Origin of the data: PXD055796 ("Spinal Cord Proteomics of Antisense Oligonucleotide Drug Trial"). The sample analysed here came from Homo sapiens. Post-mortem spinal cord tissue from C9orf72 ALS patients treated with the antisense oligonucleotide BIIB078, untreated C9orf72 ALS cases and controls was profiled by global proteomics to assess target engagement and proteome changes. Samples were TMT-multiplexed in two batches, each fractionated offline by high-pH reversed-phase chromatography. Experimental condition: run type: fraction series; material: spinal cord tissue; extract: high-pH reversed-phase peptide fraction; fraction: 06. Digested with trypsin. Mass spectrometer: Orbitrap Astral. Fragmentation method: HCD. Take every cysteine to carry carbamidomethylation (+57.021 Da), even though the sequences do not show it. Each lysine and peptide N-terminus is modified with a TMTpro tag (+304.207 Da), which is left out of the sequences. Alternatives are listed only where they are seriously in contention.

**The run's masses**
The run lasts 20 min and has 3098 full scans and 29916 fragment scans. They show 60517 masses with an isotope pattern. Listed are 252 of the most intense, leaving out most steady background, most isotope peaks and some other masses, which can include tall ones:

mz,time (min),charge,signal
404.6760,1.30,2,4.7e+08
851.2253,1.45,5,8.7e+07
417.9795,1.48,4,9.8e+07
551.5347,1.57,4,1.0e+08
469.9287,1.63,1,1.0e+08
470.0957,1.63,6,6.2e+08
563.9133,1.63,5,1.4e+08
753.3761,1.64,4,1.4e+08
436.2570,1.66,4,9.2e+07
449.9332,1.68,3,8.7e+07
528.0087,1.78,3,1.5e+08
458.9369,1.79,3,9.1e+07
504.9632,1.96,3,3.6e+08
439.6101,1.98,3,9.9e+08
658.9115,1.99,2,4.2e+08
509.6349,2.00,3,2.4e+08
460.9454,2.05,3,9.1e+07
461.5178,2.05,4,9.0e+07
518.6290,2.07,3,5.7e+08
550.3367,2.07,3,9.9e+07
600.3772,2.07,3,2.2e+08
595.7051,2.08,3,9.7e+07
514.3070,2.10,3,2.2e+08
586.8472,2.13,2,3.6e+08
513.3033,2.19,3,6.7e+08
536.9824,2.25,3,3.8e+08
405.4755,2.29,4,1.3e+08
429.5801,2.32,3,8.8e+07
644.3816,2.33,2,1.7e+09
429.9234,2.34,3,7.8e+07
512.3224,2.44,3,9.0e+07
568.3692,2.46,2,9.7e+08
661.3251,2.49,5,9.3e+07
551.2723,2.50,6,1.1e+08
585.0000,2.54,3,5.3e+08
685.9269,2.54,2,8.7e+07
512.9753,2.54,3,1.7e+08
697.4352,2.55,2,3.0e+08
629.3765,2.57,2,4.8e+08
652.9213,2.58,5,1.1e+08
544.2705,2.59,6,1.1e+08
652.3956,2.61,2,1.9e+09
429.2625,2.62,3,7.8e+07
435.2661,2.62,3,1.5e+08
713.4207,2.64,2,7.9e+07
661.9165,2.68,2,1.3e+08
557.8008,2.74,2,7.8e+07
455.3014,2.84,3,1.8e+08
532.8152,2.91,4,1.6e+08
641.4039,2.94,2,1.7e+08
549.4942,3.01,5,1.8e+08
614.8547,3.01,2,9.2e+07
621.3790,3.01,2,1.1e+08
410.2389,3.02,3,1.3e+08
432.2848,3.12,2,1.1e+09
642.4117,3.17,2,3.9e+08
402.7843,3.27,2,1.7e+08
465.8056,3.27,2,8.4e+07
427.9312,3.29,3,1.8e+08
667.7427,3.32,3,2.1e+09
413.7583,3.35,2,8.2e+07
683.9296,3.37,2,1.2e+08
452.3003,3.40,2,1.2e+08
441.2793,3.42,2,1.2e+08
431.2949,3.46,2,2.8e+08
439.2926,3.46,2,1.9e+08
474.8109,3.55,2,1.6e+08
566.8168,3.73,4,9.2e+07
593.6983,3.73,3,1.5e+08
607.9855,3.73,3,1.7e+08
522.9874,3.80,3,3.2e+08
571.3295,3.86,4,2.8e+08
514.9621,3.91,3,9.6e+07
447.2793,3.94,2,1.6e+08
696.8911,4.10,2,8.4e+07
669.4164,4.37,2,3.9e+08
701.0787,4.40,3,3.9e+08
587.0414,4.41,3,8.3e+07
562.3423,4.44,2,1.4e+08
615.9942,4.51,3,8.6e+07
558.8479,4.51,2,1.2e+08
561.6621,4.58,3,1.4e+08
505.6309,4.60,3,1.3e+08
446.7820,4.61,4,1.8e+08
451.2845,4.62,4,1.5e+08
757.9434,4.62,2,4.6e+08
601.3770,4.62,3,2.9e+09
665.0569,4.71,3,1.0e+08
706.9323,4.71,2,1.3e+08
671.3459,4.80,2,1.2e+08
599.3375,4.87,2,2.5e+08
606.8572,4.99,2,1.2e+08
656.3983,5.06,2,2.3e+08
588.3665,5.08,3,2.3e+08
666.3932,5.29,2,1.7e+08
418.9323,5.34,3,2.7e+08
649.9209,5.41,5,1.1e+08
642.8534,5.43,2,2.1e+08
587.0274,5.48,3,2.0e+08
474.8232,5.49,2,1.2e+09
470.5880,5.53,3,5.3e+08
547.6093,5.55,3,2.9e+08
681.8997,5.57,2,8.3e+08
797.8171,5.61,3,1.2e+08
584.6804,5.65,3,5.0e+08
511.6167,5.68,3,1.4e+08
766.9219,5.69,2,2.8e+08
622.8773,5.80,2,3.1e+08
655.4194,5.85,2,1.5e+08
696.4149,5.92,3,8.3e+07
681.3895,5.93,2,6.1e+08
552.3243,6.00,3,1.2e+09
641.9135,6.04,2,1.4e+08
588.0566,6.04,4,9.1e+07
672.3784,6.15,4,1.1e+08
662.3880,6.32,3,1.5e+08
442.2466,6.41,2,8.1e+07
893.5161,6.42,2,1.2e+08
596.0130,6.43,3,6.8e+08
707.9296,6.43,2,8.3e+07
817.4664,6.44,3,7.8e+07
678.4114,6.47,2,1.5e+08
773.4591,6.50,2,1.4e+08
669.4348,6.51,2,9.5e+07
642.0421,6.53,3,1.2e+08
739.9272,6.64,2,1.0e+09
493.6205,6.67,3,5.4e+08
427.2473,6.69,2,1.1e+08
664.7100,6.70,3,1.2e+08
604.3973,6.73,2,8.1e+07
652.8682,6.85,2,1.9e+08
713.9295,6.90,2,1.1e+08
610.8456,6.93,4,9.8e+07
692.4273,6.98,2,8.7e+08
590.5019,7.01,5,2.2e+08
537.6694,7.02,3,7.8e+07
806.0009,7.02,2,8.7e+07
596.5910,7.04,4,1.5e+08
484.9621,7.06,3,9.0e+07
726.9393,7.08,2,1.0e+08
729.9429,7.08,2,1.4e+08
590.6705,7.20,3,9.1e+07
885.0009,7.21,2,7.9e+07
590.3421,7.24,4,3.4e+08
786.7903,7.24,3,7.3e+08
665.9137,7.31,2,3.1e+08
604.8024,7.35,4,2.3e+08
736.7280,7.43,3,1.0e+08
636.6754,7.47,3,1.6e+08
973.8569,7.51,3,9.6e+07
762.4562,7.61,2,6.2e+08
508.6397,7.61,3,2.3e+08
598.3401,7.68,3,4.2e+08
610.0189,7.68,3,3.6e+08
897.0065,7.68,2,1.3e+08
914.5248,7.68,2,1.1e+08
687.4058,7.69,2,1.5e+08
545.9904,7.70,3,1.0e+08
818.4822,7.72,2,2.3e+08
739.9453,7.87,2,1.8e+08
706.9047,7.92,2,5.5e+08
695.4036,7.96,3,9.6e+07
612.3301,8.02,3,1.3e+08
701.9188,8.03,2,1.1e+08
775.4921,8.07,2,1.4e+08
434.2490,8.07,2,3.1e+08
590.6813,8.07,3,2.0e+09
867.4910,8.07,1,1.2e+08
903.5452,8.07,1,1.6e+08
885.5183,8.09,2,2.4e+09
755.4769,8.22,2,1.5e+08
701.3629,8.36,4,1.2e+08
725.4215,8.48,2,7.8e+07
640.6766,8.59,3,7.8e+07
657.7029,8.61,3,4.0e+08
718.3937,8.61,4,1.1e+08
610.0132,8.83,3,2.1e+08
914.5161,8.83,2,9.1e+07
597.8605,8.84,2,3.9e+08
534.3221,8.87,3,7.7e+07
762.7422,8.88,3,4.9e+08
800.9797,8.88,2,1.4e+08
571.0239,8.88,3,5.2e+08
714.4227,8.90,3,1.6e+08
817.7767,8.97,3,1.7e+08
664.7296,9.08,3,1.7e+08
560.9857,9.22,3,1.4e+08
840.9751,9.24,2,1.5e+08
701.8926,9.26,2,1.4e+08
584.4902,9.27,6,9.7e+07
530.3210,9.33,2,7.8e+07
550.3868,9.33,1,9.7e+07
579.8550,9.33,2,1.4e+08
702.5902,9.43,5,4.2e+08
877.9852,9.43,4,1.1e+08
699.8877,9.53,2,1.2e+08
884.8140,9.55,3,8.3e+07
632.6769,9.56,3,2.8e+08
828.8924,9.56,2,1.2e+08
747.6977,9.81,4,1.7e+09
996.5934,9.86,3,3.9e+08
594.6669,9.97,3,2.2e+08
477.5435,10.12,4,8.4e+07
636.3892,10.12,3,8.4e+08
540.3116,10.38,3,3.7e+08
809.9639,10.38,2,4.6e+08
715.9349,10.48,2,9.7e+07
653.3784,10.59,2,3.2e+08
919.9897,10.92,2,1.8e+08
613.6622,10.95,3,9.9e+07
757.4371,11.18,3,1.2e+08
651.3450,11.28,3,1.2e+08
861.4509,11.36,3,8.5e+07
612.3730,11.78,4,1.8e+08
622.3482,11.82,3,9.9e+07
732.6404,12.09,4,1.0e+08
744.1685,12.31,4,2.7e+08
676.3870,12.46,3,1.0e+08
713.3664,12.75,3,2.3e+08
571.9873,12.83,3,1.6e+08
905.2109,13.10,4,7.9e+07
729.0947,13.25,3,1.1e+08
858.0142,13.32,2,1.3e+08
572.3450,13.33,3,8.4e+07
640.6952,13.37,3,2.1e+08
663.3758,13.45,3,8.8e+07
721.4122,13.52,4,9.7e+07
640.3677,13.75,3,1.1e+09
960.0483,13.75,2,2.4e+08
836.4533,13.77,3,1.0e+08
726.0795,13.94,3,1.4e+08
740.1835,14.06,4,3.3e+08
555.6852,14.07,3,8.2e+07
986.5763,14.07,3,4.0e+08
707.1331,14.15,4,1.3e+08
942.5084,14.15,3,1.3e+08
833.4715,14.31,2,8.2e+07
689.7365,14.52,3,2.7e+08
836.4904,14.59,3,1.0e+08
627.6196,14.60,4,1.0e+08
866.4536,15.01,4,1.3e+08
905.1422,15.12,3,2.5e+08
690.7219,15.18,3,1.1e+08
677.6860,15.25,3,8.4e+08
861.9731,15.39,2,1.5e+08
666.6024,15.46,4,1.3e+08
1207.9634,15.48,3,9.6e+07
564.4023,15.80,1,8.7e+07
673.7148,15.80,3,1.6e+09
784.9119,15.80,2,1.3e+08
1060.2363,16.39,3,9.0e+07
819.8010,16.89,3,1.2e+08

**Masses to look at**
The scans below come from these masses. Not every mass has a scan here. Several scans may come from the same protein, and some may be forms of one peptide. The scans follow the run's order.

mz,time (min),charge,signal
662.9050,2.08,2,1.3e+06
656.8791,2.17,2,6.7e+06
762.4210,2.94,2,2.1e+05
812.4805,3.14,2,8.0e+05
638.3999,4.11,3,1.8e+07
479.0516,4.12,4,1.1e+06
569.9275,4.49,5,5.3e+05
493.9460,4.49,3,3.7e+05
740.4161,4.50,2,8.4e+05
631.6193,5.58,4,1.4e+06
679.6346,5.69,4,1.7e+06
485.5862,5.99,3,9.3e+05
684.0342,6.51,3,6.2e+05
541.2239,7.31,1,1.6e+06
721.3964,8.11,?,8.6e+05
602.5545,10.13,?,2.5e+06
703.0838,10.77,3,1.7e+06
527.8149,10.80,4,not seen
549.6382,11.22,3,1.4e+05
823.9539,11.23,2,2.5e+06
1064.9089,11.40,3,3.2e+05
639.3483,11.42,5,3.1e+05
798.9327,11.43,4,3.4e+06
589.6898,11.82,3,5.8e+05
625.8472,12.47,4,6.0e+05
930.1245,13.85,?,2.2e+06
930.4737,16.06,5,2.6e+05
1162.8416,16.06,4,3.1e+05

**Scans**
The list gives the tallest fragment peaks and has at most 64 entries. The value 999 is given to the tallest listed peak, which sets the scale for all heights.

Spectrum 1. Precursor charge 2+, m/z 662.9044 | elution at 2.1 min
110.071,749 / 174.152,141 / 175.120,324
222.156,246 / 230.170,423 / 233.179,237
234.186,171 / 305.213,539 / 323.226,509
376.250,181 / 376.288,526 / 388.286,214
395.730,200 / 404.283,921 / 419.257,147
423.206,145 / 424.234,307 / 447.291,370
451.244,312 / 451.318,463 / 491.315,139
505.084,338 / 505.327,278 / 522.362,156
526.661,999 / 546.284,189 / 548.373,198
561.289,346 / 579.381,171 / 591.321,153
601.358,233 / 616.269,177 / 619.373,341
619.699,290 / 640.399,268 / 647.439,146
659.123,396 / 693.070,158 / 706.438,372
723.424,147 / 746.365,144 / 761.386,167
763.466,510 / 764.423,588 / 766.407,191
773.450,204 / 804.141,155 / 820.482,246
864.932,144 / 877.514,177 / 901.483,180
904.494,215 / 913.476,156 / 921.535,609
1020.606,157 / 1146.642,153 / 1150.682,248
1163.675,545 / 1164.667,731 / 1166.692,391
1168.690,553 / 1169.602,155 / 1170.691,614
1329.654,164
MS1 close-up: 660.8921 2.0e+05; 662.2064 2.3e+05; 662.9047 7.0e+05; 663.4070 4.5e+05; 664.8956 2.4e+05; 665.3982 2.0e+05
Marked peaks:
whole tag 305.21
a1 376.29
b1 404.28
y1 451.32
b2 505.33
b4-H2O 601.36
b4 619.37
y4 706.44
y5 763.47
b6 773.45
y6 820.48
y7-NH3 904.49
y7 921.54
Call: VTGGPGTK [99%]

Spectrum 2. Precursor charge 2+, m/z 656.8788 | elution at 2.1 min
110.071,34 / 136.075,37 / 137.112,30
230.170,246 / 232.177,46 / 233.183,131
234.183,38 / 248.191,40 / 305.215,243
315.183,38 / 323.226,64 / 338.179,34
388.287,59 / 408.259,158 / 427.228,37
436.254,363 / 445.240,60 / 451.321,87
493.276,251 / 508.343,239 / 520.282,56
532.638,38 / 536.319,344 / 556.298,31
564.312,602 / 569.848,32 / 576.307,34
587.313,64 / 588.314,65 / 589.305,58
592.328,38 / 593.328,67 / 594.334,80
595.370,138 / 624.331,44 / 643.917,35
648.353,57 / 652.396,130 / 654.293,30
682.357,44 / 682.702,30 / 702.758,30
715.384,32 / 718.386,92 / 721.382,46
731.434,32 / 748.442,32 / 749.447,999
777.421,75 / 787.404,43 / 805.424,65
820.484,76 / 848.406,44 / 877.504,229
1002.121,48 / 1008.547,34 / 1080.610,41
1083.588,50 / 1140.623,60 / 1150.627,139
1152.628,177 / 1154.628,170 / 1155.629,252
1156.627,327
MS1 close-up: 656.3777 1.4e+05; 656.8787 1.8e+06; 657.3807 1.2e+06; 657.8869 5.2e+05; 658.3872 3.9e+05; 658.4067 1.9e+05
Marked peaks:
whole tag 305.22
a1 408.26
b1 436.25
y1 451.32
b2 493.28
y2 508.34
a6 777.42
b6-H2O 787.40
b6 805.42
y6 820.48
y7 877.50
Call: MGPSGAGK [90%]

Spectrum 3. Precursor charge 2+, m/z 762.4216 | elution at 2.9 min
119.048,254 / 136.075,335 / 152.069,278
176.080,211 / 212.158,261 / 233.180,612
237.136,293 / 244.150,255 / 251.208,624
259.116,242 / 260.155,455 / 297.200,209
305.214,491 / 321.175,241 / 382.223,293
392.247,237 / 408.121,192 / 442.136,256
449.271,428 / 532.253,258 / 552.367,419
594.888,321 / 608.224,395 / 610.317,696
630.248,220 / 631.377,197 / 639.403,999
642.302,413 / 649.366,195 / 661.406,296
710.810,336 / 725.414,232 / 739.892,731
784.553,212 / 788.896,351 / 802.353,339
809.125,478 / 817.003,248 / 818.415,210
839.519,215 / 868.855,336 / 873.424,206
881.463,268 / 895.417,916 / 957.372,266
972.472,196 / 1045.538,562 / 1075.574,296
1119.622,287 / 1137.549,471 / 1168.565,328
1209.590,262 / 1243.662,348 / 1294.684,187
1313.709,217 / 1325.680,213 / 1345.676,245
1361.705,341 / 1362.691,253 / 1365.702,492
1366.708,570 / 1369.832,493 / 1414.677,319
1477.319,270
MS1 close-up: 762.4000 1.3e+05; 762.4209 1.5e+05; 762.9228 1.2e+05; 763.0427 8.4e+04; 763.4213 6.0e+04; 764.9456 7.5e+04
Marked peaks:
Imm-Y 136.08
whole tag 305.21
b1 392.25
b2 449.27
y2 552.37
y3 639.40
b4 725.41
b6 972.47
y6 1075.57
Call: SGLYCSTK [90%]

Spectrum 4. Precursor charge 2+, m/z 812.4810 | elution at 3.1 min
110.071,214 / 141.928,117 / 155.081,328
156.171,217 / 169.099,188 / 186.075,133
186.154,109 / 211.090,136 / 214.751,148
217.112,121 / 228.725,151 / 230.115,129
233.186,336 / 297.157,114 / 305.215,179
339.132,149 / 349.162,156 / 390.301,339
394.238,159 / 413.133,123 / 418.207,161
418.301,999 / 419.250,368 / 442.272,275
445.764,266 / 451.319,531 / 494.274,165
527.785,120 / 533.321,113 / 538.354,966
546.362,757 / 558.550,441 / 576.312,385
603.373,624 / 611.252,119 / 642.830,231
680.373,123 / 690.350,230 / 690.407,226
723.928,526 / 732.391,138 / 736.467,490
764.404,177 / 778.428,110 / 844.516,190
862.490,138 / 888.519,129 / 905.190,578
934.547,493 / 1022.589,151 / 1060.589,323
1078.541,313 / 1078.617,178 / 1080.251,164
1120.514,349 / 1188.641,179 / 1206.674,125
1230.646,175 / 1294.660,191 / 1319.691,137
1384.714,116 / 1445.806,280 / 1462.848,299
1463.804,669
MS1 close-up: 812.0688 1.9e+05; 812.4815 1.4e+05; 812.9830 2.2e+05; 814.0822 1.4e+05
Marked peaks:
whole tag 305.22
a1 390.30
b1 418.30
y5 2+ 419.25
y1 451.32
y2 538.35
b2 546.36
b3 603.37
b4 690.41
b6 888.52
y6 934.55
y8-H2O 1060.59
y8 1078.62
y9-H2O 1188.64
y9 1206.67
Call: LQGSPTPTSK [99%]

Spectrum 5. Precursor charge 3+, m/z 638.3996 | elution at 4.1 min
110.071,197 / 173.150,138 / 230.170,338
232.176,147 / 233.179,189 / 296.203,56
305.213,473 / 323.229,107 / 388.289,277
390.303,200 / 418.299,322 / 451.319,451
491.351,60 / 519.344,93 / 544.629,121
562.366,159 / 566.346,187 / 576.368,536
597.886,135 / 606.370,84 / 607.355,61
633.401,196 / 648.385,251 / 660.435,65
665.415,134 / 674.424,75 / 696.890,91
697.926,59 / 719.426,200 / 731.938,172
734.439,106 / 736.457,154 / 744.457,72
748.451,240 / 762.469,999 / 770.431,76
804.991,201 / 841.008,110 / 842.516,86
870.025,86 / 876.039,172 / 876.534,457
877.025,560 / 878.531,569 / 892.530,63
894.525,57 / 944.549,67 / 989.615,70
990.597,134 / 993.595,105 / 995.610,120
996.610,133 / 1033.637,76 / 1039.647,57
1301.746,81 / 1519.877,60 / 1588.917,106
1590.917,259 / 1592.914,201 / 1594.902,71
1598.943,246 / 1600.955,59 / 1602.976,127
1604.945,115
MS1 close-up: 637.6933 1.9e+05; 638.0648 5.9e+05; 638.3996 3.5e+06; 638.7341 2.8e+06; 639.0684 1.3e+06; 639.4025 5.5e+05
Marked peaks:
whole tag 305.21
a1 390.30
b1 418.30
y1 451.32
a2 491.35
b2 519.34
y2 566.35
b5 2+ 576.37
y5 2+ 597.89
y6 2+ 633.40
b3 648.39
y3 665.42
b7 2+ 674.42
y7 2+ 697.93
b4 719.43
b8 2+ 731.94
int. TEAK 734.44
y4-H2O 744.46
y8 2+ 748.45
y4 762.47
Call: LTEAKPVDK [99%]

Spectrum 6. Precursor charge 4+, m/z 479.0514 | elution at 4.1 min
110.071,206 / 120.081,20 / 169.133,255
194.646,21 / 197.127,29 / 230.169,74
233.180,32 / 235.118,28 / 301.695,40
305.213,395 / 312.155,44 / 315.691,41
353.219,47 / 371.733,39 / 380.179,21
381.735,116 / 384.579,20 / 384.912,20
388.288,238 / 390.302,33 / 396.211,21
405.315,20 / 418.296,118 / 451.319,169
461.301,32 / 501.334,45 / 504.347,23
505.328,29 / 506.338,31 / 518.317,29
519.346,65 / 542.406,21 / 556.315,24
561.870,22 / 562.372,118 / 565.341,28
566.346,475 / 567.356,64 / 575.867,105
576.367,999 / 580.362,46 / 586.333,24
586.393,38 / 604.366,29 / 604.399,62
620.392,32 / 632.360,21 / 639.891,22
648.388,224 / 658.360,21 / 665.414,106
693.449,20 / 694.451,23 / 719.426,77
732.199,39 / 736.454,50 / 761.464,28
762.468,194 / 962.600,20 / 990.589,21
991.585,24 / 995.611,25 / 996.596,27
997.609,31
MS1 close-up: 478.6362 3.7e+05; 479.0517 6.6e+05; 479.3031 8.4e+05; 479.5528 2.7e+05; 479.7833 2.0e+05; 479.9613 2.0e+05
Same neutral mass as scan 5, at another charge and at about the same time. Recurring here: that scan's b2, b3, b4, b5 2+, y1, y2, y3 and y4.
Marked peaks:
int. PV-CO 169.13
int. PV 197.13
whole tag 305.21
int. PVD 312.16
y4 2+ 381.74
a1 390.30
b1 418.30
y1 451.32
b2-H2O 501.33
int. AK 504.35
b2 519.35
y2 566.35
b5-H2O 2+ 567.36
b5 2+ 576.37
a3 620.39
b3 648.39
y3 665.41
b4 719.43
y4 762.47
Call: LTEAKPVDK [99%]

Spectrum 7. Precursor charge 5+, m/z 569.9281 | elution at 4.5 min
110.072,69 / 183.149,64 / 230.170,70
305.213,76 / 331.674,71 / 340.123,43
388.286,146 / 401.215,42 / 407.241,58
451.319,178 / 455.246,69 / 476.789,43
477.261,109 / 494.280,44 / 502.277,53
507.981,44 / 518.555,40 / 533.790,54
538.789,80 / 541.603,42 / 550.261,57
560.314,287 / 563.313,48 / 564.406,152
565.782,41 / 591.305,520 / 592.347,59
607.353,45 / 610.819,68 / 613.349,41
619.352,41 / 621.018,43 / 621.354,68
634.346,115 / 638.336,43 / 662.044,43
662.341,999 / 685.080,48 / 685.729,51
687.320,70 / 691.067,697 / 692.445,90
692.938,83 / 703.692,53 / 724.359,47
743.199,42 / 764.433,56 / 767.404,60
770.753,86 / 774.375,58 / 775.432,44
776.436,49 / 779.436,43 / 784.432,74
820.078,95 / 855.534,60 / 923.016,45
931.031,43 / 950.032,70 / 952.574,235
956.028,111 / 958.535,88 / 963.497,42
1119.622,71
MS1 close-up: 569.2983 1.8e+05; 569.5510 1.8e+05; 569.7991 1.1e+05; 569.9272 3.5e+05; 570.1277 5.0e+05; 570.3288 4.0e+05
Marked peaks:
Imm-H 110.07
whole tag 305.21
int. SHD 340.12
y1 451.32
y5 2+ 476.79
b2 477.26
y7 3+ 507.98
int. PLSHD 550.26
a3 563.31
y2 564.41
b3 591.31
y10 3+ 621.02
y10 3+ isotope 621.35
a4 634.35
b4 662.34
int. PLSHDH 687.32
y12 3+ 691.07
y6 2+ 692.94
b5 775.43
y4 855.53
y10 2+ 931.03
y5 952.57
Call: DGNAIPLSHDHKPYQLK [99%]

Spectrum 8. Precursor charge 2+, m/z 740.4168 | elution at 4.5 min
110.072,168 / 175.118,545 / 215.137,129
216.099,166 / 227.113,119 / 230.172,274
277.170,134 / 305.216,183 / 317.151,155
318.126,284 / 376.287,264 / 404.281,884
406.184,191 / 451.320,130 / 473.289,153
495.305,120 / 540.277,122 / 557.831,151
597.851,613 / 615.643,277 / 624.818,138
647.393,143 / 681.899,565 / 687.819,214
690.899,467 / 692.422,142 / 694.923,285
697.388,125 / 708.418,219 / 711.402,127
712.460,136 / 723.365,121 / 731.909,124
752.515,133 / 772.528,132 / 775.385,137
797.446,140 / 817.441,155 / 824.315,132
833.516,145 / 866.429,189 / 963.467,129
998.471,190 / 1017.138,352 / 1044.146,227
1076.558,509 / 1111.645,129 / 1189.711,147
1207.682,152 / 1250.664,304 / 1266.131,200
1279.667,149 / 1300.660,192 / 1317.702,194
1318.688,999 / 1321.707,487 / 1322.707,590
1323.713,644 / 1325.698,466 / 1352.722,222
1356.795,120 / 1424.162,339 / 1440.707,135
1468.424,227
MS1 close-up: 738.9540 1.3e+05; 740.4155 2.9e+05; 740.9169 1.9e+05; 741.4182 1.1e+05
Marked peaks:
y1 175.12
whole tag 305.22
y2-NH3 318.13
a1 376.29
b1 404.28
y3 406.18
p-NH3 2+ 731.91
y6 775.39
b5 833.52
y8 963.47
y9 1076.56
Call: VLTSQLQACR [99%]

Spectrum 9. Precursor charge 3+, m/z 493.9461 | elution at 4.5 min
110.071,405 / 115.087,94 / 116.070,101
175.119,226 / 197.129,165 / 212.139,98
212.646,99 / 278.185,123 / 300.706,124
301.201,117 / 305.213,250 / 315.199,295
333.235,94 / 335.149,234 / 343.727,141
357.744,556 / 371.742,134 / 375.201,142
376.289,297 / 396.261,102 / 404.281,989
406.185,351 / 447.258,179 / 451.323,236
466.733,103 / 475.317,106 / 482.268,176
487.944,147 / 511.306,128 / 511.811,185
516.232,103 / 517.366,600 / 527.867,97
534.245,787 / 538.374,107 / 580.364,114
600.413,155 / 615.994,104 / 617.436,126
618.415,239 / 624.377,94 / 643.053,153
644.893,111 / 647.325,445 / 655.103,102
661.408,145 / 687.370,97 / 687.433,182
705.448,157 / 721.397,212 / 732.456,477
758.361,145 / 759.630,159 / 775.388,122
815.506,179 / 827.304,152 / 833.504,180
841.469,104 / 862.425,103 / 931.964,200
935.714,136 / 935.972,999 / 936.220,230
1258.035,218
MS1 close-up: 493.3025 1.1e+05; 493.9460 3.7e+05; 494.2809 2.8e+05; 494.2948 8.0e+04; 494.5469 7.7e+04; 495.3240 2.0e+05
Same neutral mass as scan 8, in a different charge state and at about the same time. Shared peaks include scan 8's b1, b5, y1, y3 and y6.
Marked peaks:
y1 175.12
whole tag 305.21
y2 335.15
a1 376.29
b1 404.28
y3 406.19
p-H2O 3+ 487.94
y4-H2O 516.23
b2 517.37
y4 534.25
b3 618.42
y5 647.33
b4-H2O 687.43
b4 705.45
y6-NH3 758.36
y6 775.39
b5 833.50
y7 862.43
Call: VLTSQLQACR [99%]

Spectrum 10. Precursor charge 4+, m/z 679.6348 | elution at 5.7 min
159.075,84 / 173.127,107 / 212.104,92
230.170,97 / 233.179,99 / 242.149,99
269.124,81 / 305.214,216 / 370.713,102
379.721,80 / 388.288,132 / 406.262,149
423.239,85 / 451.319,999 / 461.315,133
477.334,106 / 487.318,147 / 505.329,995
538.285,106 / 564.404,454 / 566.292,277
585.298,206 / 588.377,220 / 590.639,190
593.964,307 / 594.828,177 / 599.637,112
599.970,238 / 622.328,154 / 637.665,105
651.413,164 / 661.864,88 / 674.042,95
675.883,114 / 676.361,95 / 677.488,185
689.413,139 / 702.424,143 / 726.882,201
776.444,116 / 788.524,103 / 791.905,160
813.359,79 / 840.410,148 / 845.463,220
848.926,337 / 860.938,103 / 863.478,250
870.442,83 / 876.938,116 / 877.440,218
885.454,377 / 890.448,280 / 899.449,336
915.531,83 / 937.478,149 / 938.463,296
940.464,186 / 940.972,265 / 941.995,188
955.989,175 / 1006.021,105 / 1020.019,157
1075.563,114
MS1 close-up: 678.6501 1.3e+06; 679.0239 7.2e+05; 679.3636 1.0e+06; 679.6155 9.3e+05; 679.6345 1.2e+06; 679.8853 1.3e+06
Marked peaks:
int. PGG 212.10
int. PGGG 269.12
whole tag 305.21
y1 451.32
b1 461.32
y2 564.40
b14 3+ 566.29
b15 3+ 599.97
b16 3+ 637.67
b11 2+ 661.86
y3 677.49
y4-NH3 788.52
b13 2+ 791.91
b14-NH3 2+ 840.41
b14 2+ 848.93
b15-H2O 2+ 890.45
b15 2+ 899.45
b16 2+ 955.99
b17 2+ 1020.02
Call: RPPGRPGGGGEMENTLQLIK [90%]

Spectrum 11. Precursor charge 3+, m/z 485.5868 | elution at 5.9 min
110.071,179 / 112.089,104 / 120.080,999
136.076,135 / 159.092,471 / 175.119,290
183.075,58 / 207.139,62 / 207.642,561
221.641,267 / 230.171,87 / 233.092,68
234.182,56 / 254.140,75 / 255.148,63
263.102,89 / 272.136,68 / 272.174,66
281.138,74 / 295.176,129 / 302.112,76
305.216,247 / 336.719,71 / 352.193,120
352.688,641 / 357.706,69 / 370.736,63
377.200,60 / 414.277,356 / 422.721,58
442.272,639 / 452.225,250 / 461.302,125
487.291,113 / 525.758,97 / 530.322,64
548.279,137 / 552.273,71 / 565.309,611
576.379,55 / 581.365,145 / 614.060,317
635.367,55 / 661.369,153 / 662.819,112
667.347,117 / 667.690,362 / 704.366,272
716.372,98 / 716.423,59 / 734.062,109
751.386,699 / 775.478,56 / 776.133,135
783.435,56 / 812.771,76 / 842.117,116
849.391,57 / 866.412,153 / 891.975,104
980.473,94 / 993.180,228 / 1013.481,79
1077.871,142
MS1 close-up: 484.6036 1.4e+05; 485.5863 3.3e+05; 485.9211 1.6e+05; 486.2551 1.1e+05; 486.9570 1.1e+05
Marked peaks:
Imm-H 110.07
Imm-F 120.08
Imm-Y 136.08
Imm-W 159.09
y1 175.12
b1 2+ 221.64
int. FD 263.10
y2-NH3 272.14
b2 2+ 295.18
int. DW 302.11
whole tag 305.22
b3 2+ 352.69
a1 414.28
b1 442.27
y3 452.23
y4-NH3 548.28
y4 565.31
b3 704.37
y5 751.39
y6-NH3 849.39
y6 866.41
y7 1013.48
Call: HFDWLYNR [99%]

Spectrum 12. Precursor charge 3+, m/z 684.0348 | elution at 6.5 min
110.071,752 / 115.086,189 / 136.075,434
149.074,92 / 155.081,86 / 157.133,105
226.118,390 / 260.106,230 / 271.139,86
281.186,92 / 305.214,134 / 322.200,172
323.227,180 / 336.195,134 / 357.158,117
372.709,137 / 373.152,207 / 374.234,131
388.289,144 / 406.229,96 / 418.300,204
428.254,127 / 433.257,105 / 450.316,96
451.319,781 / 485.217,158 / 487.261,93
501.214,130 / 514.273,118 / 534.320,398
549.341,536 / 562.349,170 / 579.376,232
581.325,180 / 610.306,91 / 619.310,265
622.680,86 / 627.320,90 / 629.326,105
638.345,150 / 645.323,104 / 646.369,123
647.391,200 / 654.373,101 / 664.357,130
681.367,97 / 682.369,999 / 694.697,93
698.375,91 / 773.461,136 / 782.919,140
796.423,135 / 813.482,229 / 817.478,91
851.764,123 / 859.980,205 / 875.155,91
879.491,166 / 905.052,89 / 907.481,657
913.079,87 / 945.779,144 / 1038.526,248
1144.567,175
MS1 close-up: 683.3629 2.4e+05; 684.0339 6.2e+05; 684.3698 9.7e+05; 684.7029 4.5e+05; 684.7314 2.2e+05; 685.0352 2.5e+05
Marked peaks:
Imm-Y 136.08
int. QAA 271.14
whole tag 305.21
int. PQM 357.16
y1 451.32
int. PQMQ 485.22
y2-NH3 562.35
y2 579.38
b2 581.33
a3 654.37
b3-H2O 664.36
b3 682.37
y4 813.48
a5 879.49
b5 907.48
b6 1038.53
Call: EFTPQMQAAYQK [99%]

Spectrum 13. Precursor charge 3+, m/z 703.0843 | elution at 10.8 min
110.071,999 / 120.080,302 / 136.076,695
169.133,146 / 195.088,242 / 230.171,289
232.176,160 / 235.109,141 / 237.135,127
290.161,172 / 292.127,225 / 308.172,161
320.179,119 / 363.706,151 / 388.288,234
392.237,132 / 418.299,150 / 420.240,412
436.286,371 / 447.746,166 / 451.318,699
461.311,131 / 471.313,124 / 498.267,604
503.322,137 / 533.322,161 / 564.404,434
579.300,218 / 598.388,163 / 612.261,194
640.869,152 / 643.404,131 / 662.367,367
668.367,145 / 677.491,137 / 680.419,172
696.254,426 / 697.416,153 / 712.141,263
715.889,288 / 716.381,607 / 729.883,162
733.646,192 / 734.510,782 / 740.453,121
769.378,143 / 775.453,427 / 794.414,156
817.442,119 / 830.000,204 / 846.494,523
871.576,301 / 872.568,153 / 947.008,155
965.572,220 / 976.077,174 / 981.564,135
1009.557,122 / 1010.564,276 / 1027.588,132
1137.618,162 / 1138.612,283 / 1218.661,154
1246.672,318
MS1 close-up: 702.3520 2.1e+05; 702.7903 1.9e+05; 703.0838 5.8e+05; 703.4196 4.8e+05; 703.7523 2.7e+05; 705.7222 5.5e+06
Marked peaks:
Imm-H 110.07
Imm-Y 136.08
int. HG 195.09
int. AY 235.11
int. VH 237.14
int. YQ 292.13
int. HGL 308.17
b1 420.24
y5 2+ 436.29
y1 451.32
b2 533.32
y2 564.40
b3 662.37
y3 677.49
p-NH3 3+ 697.42
b10 2+ 715.89
y4 734.51
b4 775.45
b5 846.49
y5 871.58
a6 981.56
b6 1009.56
b7 1137.62
b8-H2O 1218.66
Call: DLELAYQVHGLLK [99%]

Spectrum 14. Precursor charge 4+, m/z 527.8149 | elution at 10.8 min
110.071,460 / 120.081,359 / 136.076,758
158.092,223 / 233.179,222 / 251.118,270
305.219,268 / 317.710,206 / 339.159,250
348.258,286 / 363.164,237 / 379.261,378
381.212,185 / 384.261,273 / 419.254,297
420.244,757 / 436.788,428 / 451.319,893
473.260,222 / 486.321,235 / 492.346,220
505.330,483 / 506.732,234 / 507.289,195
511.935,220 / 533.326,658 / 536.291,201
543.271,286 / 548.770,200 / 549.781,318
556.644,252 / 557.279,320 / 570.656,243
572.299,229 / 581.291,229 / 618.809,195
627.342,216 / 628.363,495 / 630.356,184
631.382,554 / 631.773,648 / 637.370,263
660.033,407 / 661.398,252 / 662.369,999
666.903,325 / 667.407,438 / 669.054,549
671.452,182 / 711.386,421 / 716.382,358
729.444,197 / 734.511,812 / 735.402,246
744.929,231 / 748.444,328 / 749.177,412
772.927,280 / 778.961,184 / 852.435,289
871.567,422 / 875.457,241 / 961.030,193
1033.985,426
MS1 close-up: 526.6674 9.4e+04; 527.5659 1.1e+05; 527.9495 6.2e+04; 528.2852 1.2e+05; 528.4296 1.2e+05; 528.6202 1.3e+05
Marked peaks:
Imm-H 110.07
Imm-Y 136.08
int. AYQ 363.16
b1 420.24
y1 451.32
a2 505.33
b2 533.33
y8 2+ 631.38
b3 662.37
y9 2+ 666.90
y9 2+ isotope 667.41
y4 734.51
y11-H2O 2+ 778.96
y5 871.57
Call: DLELAYQVHGLLK as its M+1 isotope [99%]

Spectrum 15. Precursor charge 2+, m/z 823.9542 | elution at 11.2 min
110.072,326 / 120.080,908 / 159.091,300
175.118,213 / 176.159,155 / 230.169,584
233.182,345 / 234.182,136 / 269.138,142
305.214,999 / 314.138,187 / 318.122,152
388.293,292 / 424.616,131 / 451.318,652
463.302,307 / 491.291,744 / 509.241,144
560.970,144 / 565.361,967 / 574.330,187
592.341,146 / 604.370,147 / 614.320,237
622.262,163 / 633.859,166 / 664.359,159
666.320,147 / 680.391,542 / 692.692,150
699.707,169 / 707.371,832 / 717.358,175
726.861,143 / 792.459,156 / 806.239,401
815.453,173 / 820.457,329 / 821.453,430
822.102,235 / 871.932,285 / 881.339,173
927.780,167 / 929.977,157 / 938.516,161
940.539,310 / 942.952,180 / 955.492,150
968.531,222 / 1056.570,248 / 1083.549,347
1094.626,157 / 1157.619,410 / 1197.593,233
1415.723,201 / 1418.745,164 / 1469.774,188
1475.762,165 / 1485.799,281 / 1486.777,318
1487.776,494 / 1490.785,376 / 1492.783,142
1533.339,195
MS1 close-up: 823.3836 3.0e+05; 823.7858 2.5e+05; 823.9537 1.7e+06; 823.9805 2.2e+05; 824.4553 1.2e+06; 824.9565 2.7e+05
Marked peaks:
Imm-F 120.08
Imm-W 159.09
whole tag 305.21
y1 451.32
a1 463.30
b1 491.29
y2 565.36
b2-H2O 574.33
b2 592.34
y3 680.39
b3 707.37
a4 792.46
p-NH3 2+ 815.45
b4 820.46
y5 940.54
Call: WTDLFDNK [99%]

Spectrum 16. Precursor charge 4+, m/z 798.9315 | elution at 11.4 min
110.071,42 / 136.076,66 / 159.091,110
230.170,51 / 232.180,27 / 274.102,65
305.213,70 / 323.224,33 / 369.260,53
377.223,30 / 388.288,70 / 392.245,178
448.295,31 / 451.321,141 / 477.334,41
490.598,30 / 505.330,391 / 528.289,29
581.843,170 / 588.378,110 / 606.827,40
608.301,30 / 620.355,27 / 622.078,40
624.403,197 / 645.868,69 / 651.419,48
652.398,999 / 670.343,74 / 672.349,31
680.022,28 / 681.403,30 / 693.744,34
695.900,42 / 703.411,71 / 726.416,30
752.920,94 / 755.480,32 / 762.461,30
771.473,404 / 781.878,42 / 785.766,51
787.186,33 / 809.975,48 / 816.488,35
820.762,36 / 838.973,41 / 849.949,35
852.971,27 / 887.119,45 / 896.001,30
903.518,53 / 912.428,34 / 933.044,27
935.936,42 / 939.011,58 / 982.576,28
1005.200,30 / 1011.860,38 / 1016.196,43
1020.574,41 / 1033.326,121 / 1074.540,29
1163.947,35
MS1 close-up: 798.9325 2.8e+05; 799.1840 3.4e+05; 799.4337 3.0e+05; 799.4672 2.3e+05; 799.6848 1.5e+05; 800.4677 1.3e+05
Marked peaks:
Imm-H 110.07
Imm-Y 136.08
Imm-W 159.09
whole tag 305.21
b1 2+ 369.26
y1 451.32
b4 2+ 581.84
y2 588.38
b5 2+ 645.87
y3 703.41
b7 2+ 752.92
y4 816.49
b9 2+ 852.97
y5 903.52
Call: KYFDQVDISNGLDWSLDHK [99%]

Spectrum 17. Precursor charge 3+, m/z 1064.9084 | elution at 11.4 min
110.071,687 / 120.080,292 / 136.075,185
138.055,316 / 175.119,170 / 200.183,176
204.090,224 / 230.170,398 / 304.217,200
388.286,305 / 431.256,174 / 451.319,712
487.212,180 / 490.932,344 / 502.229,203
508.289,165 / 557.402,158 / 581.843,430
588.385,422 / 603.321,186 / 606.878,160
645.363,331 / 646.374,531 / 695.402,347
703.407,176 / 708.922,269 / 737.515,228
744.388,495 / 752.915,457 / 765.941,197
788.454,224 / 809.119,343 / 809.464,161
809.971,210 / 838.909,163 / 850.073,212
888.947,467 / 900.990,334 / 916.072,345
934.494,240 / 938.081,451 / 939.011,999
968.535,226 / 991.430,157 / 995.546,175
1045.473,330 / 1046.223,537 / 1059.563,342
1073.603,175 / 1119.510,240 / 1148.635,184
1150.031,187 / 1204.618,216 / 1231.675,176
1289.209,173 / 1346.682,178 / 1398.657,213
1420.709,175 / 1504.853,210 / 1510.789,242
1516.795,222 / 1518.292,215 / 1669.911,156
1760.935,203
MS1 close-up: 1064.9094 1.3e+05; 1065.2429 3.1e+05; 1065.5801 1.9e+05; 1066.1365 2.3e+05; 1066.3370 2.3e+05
The same neutral mass as scan 16, in a different charge state and at about the same time. Shared peaks include that scan's b4 2+, b7 2+, y1, y2 and y3.
Marked peaks:
Imm-H 110.07
Imm-F 120.08
Imm-Y 136.08
y1 451.32
int. LDWS 502.23
b4 2+ 581.84
y2 588.39
b6 2+ 695.40
y3 703.41
b1 737.52
b7 2+ 752.92
b8 2+ 809.46
b8 2+ isotope 809.97
b10-H2O 2+ 900.99
y7 1204.62
b7 1504.85
Call: KYFDQVDISNGLDWSLDHK [99%]

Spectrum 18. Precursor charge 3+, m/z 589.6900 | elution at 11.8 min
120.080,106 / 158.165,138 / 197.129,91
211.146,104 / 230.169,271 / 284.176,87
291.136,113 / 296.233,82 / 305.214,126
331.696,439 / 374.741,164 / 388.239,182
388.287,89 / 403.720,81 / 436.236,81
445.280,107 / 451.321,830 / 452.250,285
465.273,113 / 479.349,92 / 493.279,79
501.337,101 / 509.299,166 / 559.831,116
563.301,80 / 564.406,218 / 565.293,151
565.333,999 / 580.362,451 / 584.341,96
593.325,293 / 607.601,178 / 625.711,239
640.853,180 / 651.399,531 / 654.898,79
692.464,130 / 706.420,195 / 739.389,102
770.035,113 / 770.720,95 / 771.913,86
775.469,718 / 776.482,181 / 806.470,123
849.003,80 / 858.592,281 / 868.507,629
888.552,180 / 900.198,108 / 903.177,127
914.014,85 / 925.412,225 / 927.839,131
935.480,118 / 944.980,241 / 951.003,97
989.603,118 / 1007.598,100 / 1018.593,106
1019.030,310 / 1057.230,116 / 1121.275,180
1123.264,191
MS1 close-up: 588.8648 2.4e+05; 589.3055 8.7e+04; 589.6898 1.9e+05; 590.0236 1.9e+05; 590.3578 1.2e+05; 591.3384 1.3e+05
Marked peaks:
whole tag 305.21
y1 451.32
b1 452.25
b2-CH4SO 501.34
b2 565.33
y2 580.36
y3 651.40
b4 775.47
b5 888.55
Call: M(ox)LPLLEVAEK [99%]

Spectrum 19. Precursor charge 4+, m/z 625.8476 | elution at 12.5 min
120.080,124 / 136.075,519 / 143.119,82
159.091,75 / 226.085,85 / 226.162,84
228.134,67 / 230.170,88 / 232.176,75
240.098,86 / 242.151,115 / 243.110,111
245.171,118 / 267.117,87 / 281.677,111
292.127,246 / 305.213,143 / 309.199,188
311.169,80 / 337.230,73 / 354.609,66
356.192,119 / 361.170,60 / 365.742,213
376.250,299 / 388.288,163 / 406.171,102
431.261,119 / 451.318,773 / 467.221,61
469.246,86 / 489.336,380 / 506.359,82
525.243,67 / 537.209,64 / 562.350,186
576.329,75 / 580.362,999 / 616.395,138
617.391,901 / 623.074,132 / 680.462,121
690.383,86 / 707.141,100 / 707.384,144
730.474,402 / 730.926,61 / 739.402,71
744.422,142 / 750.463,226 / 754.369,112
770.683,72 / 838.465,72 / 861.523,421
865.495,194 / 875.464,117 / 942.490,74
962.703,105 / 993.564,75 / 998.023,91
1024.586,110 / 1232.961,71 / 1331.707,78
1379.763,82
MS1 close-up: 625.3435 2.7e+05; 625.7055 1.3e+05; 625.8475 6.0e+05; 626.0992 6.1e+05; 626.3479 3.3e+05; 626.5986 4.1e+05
Marked peaks:
Imm-Y 136.08
y1 2+ 226.16
int. NL 228.13
int. IQ 242.15
int. QN 243.11
y2-H2O 2+ 281.68
int. YQ 292.13
whole tag 305.21
int. QNL 356.19
b1 376.25
int. YQN 406.17
y1 451.32
b2 489.34
int. MYQN 537.21
y2-H2O 562.35
y2 580.36
b3 617.39
b4 730.47
y4 750.46
b5 861.52
y5 865.50
y13 2+ 942.49
y6 993.56
y14-NH3 2+ 998.02
b6 1024.59
y9-NH3 1331.71
b9 1379.76
Call: AIQIMYQNLQQDGLEK [99%]

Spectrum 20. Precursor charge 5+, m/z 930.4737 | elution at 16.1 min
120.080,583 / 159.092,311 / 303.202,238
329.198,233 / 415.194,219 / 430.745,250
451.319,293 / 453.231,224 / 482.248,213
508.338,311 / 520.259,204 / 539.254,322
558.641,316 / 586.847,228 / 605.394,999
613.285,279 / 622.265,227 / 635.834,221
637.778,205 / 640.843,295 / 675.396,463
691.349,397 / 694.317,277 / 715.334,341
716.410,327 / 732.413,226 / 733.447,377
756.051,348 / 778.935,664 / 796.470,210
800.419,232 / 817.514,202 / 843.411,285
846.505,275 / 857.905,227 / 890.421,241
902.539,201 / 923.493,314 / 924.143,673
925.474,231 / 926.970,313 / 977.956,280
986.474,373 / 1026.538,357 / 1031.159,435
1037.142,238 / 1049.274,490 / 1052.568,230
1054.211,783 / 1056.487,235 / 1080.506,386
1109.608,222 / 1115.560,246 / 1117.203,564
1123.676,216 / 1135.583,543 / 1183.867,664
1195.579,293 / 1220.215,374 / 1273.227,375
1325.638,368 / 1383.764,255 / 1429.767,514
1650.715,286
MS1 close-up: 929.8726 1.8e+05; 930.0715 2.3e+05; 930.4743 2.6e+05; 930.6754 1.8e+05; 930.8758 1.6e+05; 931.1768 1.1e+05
Marked peaks:
Imm-F 120.08
y3 2+ 303.20
y1 451.32
y2 508.34
y3 605.39
b4 675.40
y4-NH3 716.41
b5 732.41
y4 733.45
y12 2+ 778.94
Call: SPVSGILFNNEMDDFSSPSITNEFGVPPSPANFIQPGK as its M+3 isotope [55%]; else other [45%]

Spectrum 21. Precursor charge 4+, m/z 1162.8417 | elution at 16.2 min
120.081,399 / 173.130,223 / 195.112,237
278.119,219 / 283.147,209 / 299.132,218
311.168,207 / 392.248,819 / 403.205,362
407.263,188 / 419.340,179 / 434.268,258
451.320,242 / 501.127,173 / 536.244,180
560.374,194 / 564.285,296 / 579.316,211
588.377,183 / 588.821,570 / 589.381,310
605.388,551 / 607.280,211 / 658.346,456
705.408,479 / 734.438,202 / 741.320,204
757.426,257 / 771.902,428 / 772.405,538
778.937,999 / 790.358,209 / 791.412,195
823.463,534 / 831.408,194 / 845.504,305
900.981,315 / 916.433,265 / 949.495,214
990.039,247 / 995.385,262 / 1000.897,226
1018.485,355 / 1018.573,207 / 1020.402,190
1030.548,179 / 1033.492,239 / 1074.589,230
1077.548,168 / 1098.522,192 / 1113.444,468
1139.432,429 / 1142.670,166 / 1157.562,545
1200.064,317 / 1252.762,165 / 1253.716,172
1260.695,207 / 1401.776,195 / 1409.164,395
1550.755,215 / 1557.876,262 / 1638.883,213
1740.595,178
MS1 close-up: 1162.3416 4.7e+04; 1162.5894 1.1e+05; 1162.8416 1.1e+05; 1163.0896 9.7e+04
Marked peaks:
Imm-F 120.08
b1 392.25
y1 451.32
a3 560.37
b3 588.38
b3 isotope 589.38
y3 605.39
y12 2+ 778.94
b6 845.50
Call: SPVSGILFNNEMDDFSSPSITNEFGVPPSPANFIQPGK as its M+3 isotope [55%]; else other [45%]

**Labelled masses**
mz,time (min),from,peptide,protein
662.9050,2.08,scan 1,VTGGPGTK,OLFML3
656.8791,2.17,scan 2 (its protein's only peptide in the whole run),MGPSGAGK,ABCG1 (or a close relative) (rests on one peptide)
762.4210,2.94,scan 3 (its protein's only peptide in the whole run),SGLYCSTK,GRB10 (rests on one peptide)
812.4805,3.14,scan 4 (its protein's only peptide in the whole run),LQGSPTPTSK,CASKIN1 (rests on one peptide)
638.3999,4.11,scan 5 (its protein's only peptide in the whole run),LTEAKPVDK,MRPL12 (rests on one peptide)
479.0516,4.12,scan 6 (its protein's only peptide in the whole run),LTEAKPVDK,MRPL12 (rests on one peptide)
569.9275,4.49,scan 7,DGNAIPLSHDHKPYQLK,PPM1L
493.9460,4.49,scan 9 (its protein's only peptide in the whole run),VLTSQLQACR,MCF2L (rests on one peptide)
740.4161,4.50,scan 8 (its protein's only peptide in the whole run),VLTSQLQACR,MCF2L (rests on one peptide)
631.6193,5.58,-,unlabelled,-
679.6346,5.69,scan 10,RPPGRPGGGGEMENTLQLIK,OLFML3
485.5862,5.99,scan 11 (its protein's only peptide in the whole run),HFDWLYNR,SNX33 (rests on one peptide)
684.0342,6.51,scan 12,EFTPQMQAAYQK,HBD (or a close relative)
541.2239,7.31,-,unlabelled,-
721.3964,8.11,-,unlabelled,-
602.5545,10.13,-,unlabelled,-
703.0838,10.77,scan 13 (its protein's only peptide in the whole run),DLELAYQVHGLLK,PTCD3 (rests on one peptide)
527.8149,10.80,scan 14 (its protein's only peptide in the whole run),DLELAYQVHGLLK as its M+1 isotope,PTCD3 (rests on one peptide)
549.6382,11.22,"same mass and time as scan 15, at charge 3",WTDLFDNK,TPP2
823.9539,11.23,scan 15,WTDLFDNK,TPP2
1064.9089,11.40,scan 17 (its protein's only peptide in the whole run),KYFDQVDISNGLDWSLDHK,RGN (rests on one peptide)
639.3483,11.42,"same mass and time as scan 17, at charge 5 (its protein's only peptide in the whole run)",KYFDQVDISNGLDWSLDHK,RGN (rests on one peptide)
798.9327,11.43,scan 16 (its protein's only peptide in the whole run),KYFDQVDISNGLDWSLDHK,RGN (rests on one peptide)
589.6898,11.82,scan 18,M(ox)LPLLEVAEK,OLFML3
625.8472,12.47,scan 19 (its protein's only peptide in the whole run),AIQIMYQNLQQDGLEK,CPQ (rests on one peptide)
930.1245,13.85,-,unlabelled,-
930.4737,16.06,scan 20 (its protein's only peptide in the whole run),SPVSGILFNNEMDDFSSPSITNEFGVPPSPANFIQPGK as its M+3 isotope (uncertain),"GGT1, if the peptide is right (rests on one peptide)"
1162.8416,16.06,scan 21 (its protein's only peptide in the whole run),SPVSGILFNNEMDDFSSPSITNEFGVPPSPANFIQPGK as its M+3 isotope (uncertain),"GGT1, if the peptide is right (rests on one peptide)"

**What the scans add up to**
- Scans 1, 10 and 18: 3 peptides of Olfactomedin-like protein 3 (OLFML3, Q9NRN5). These scans cover residues 62-71, 113-120 and 224-243 of its 406 residues.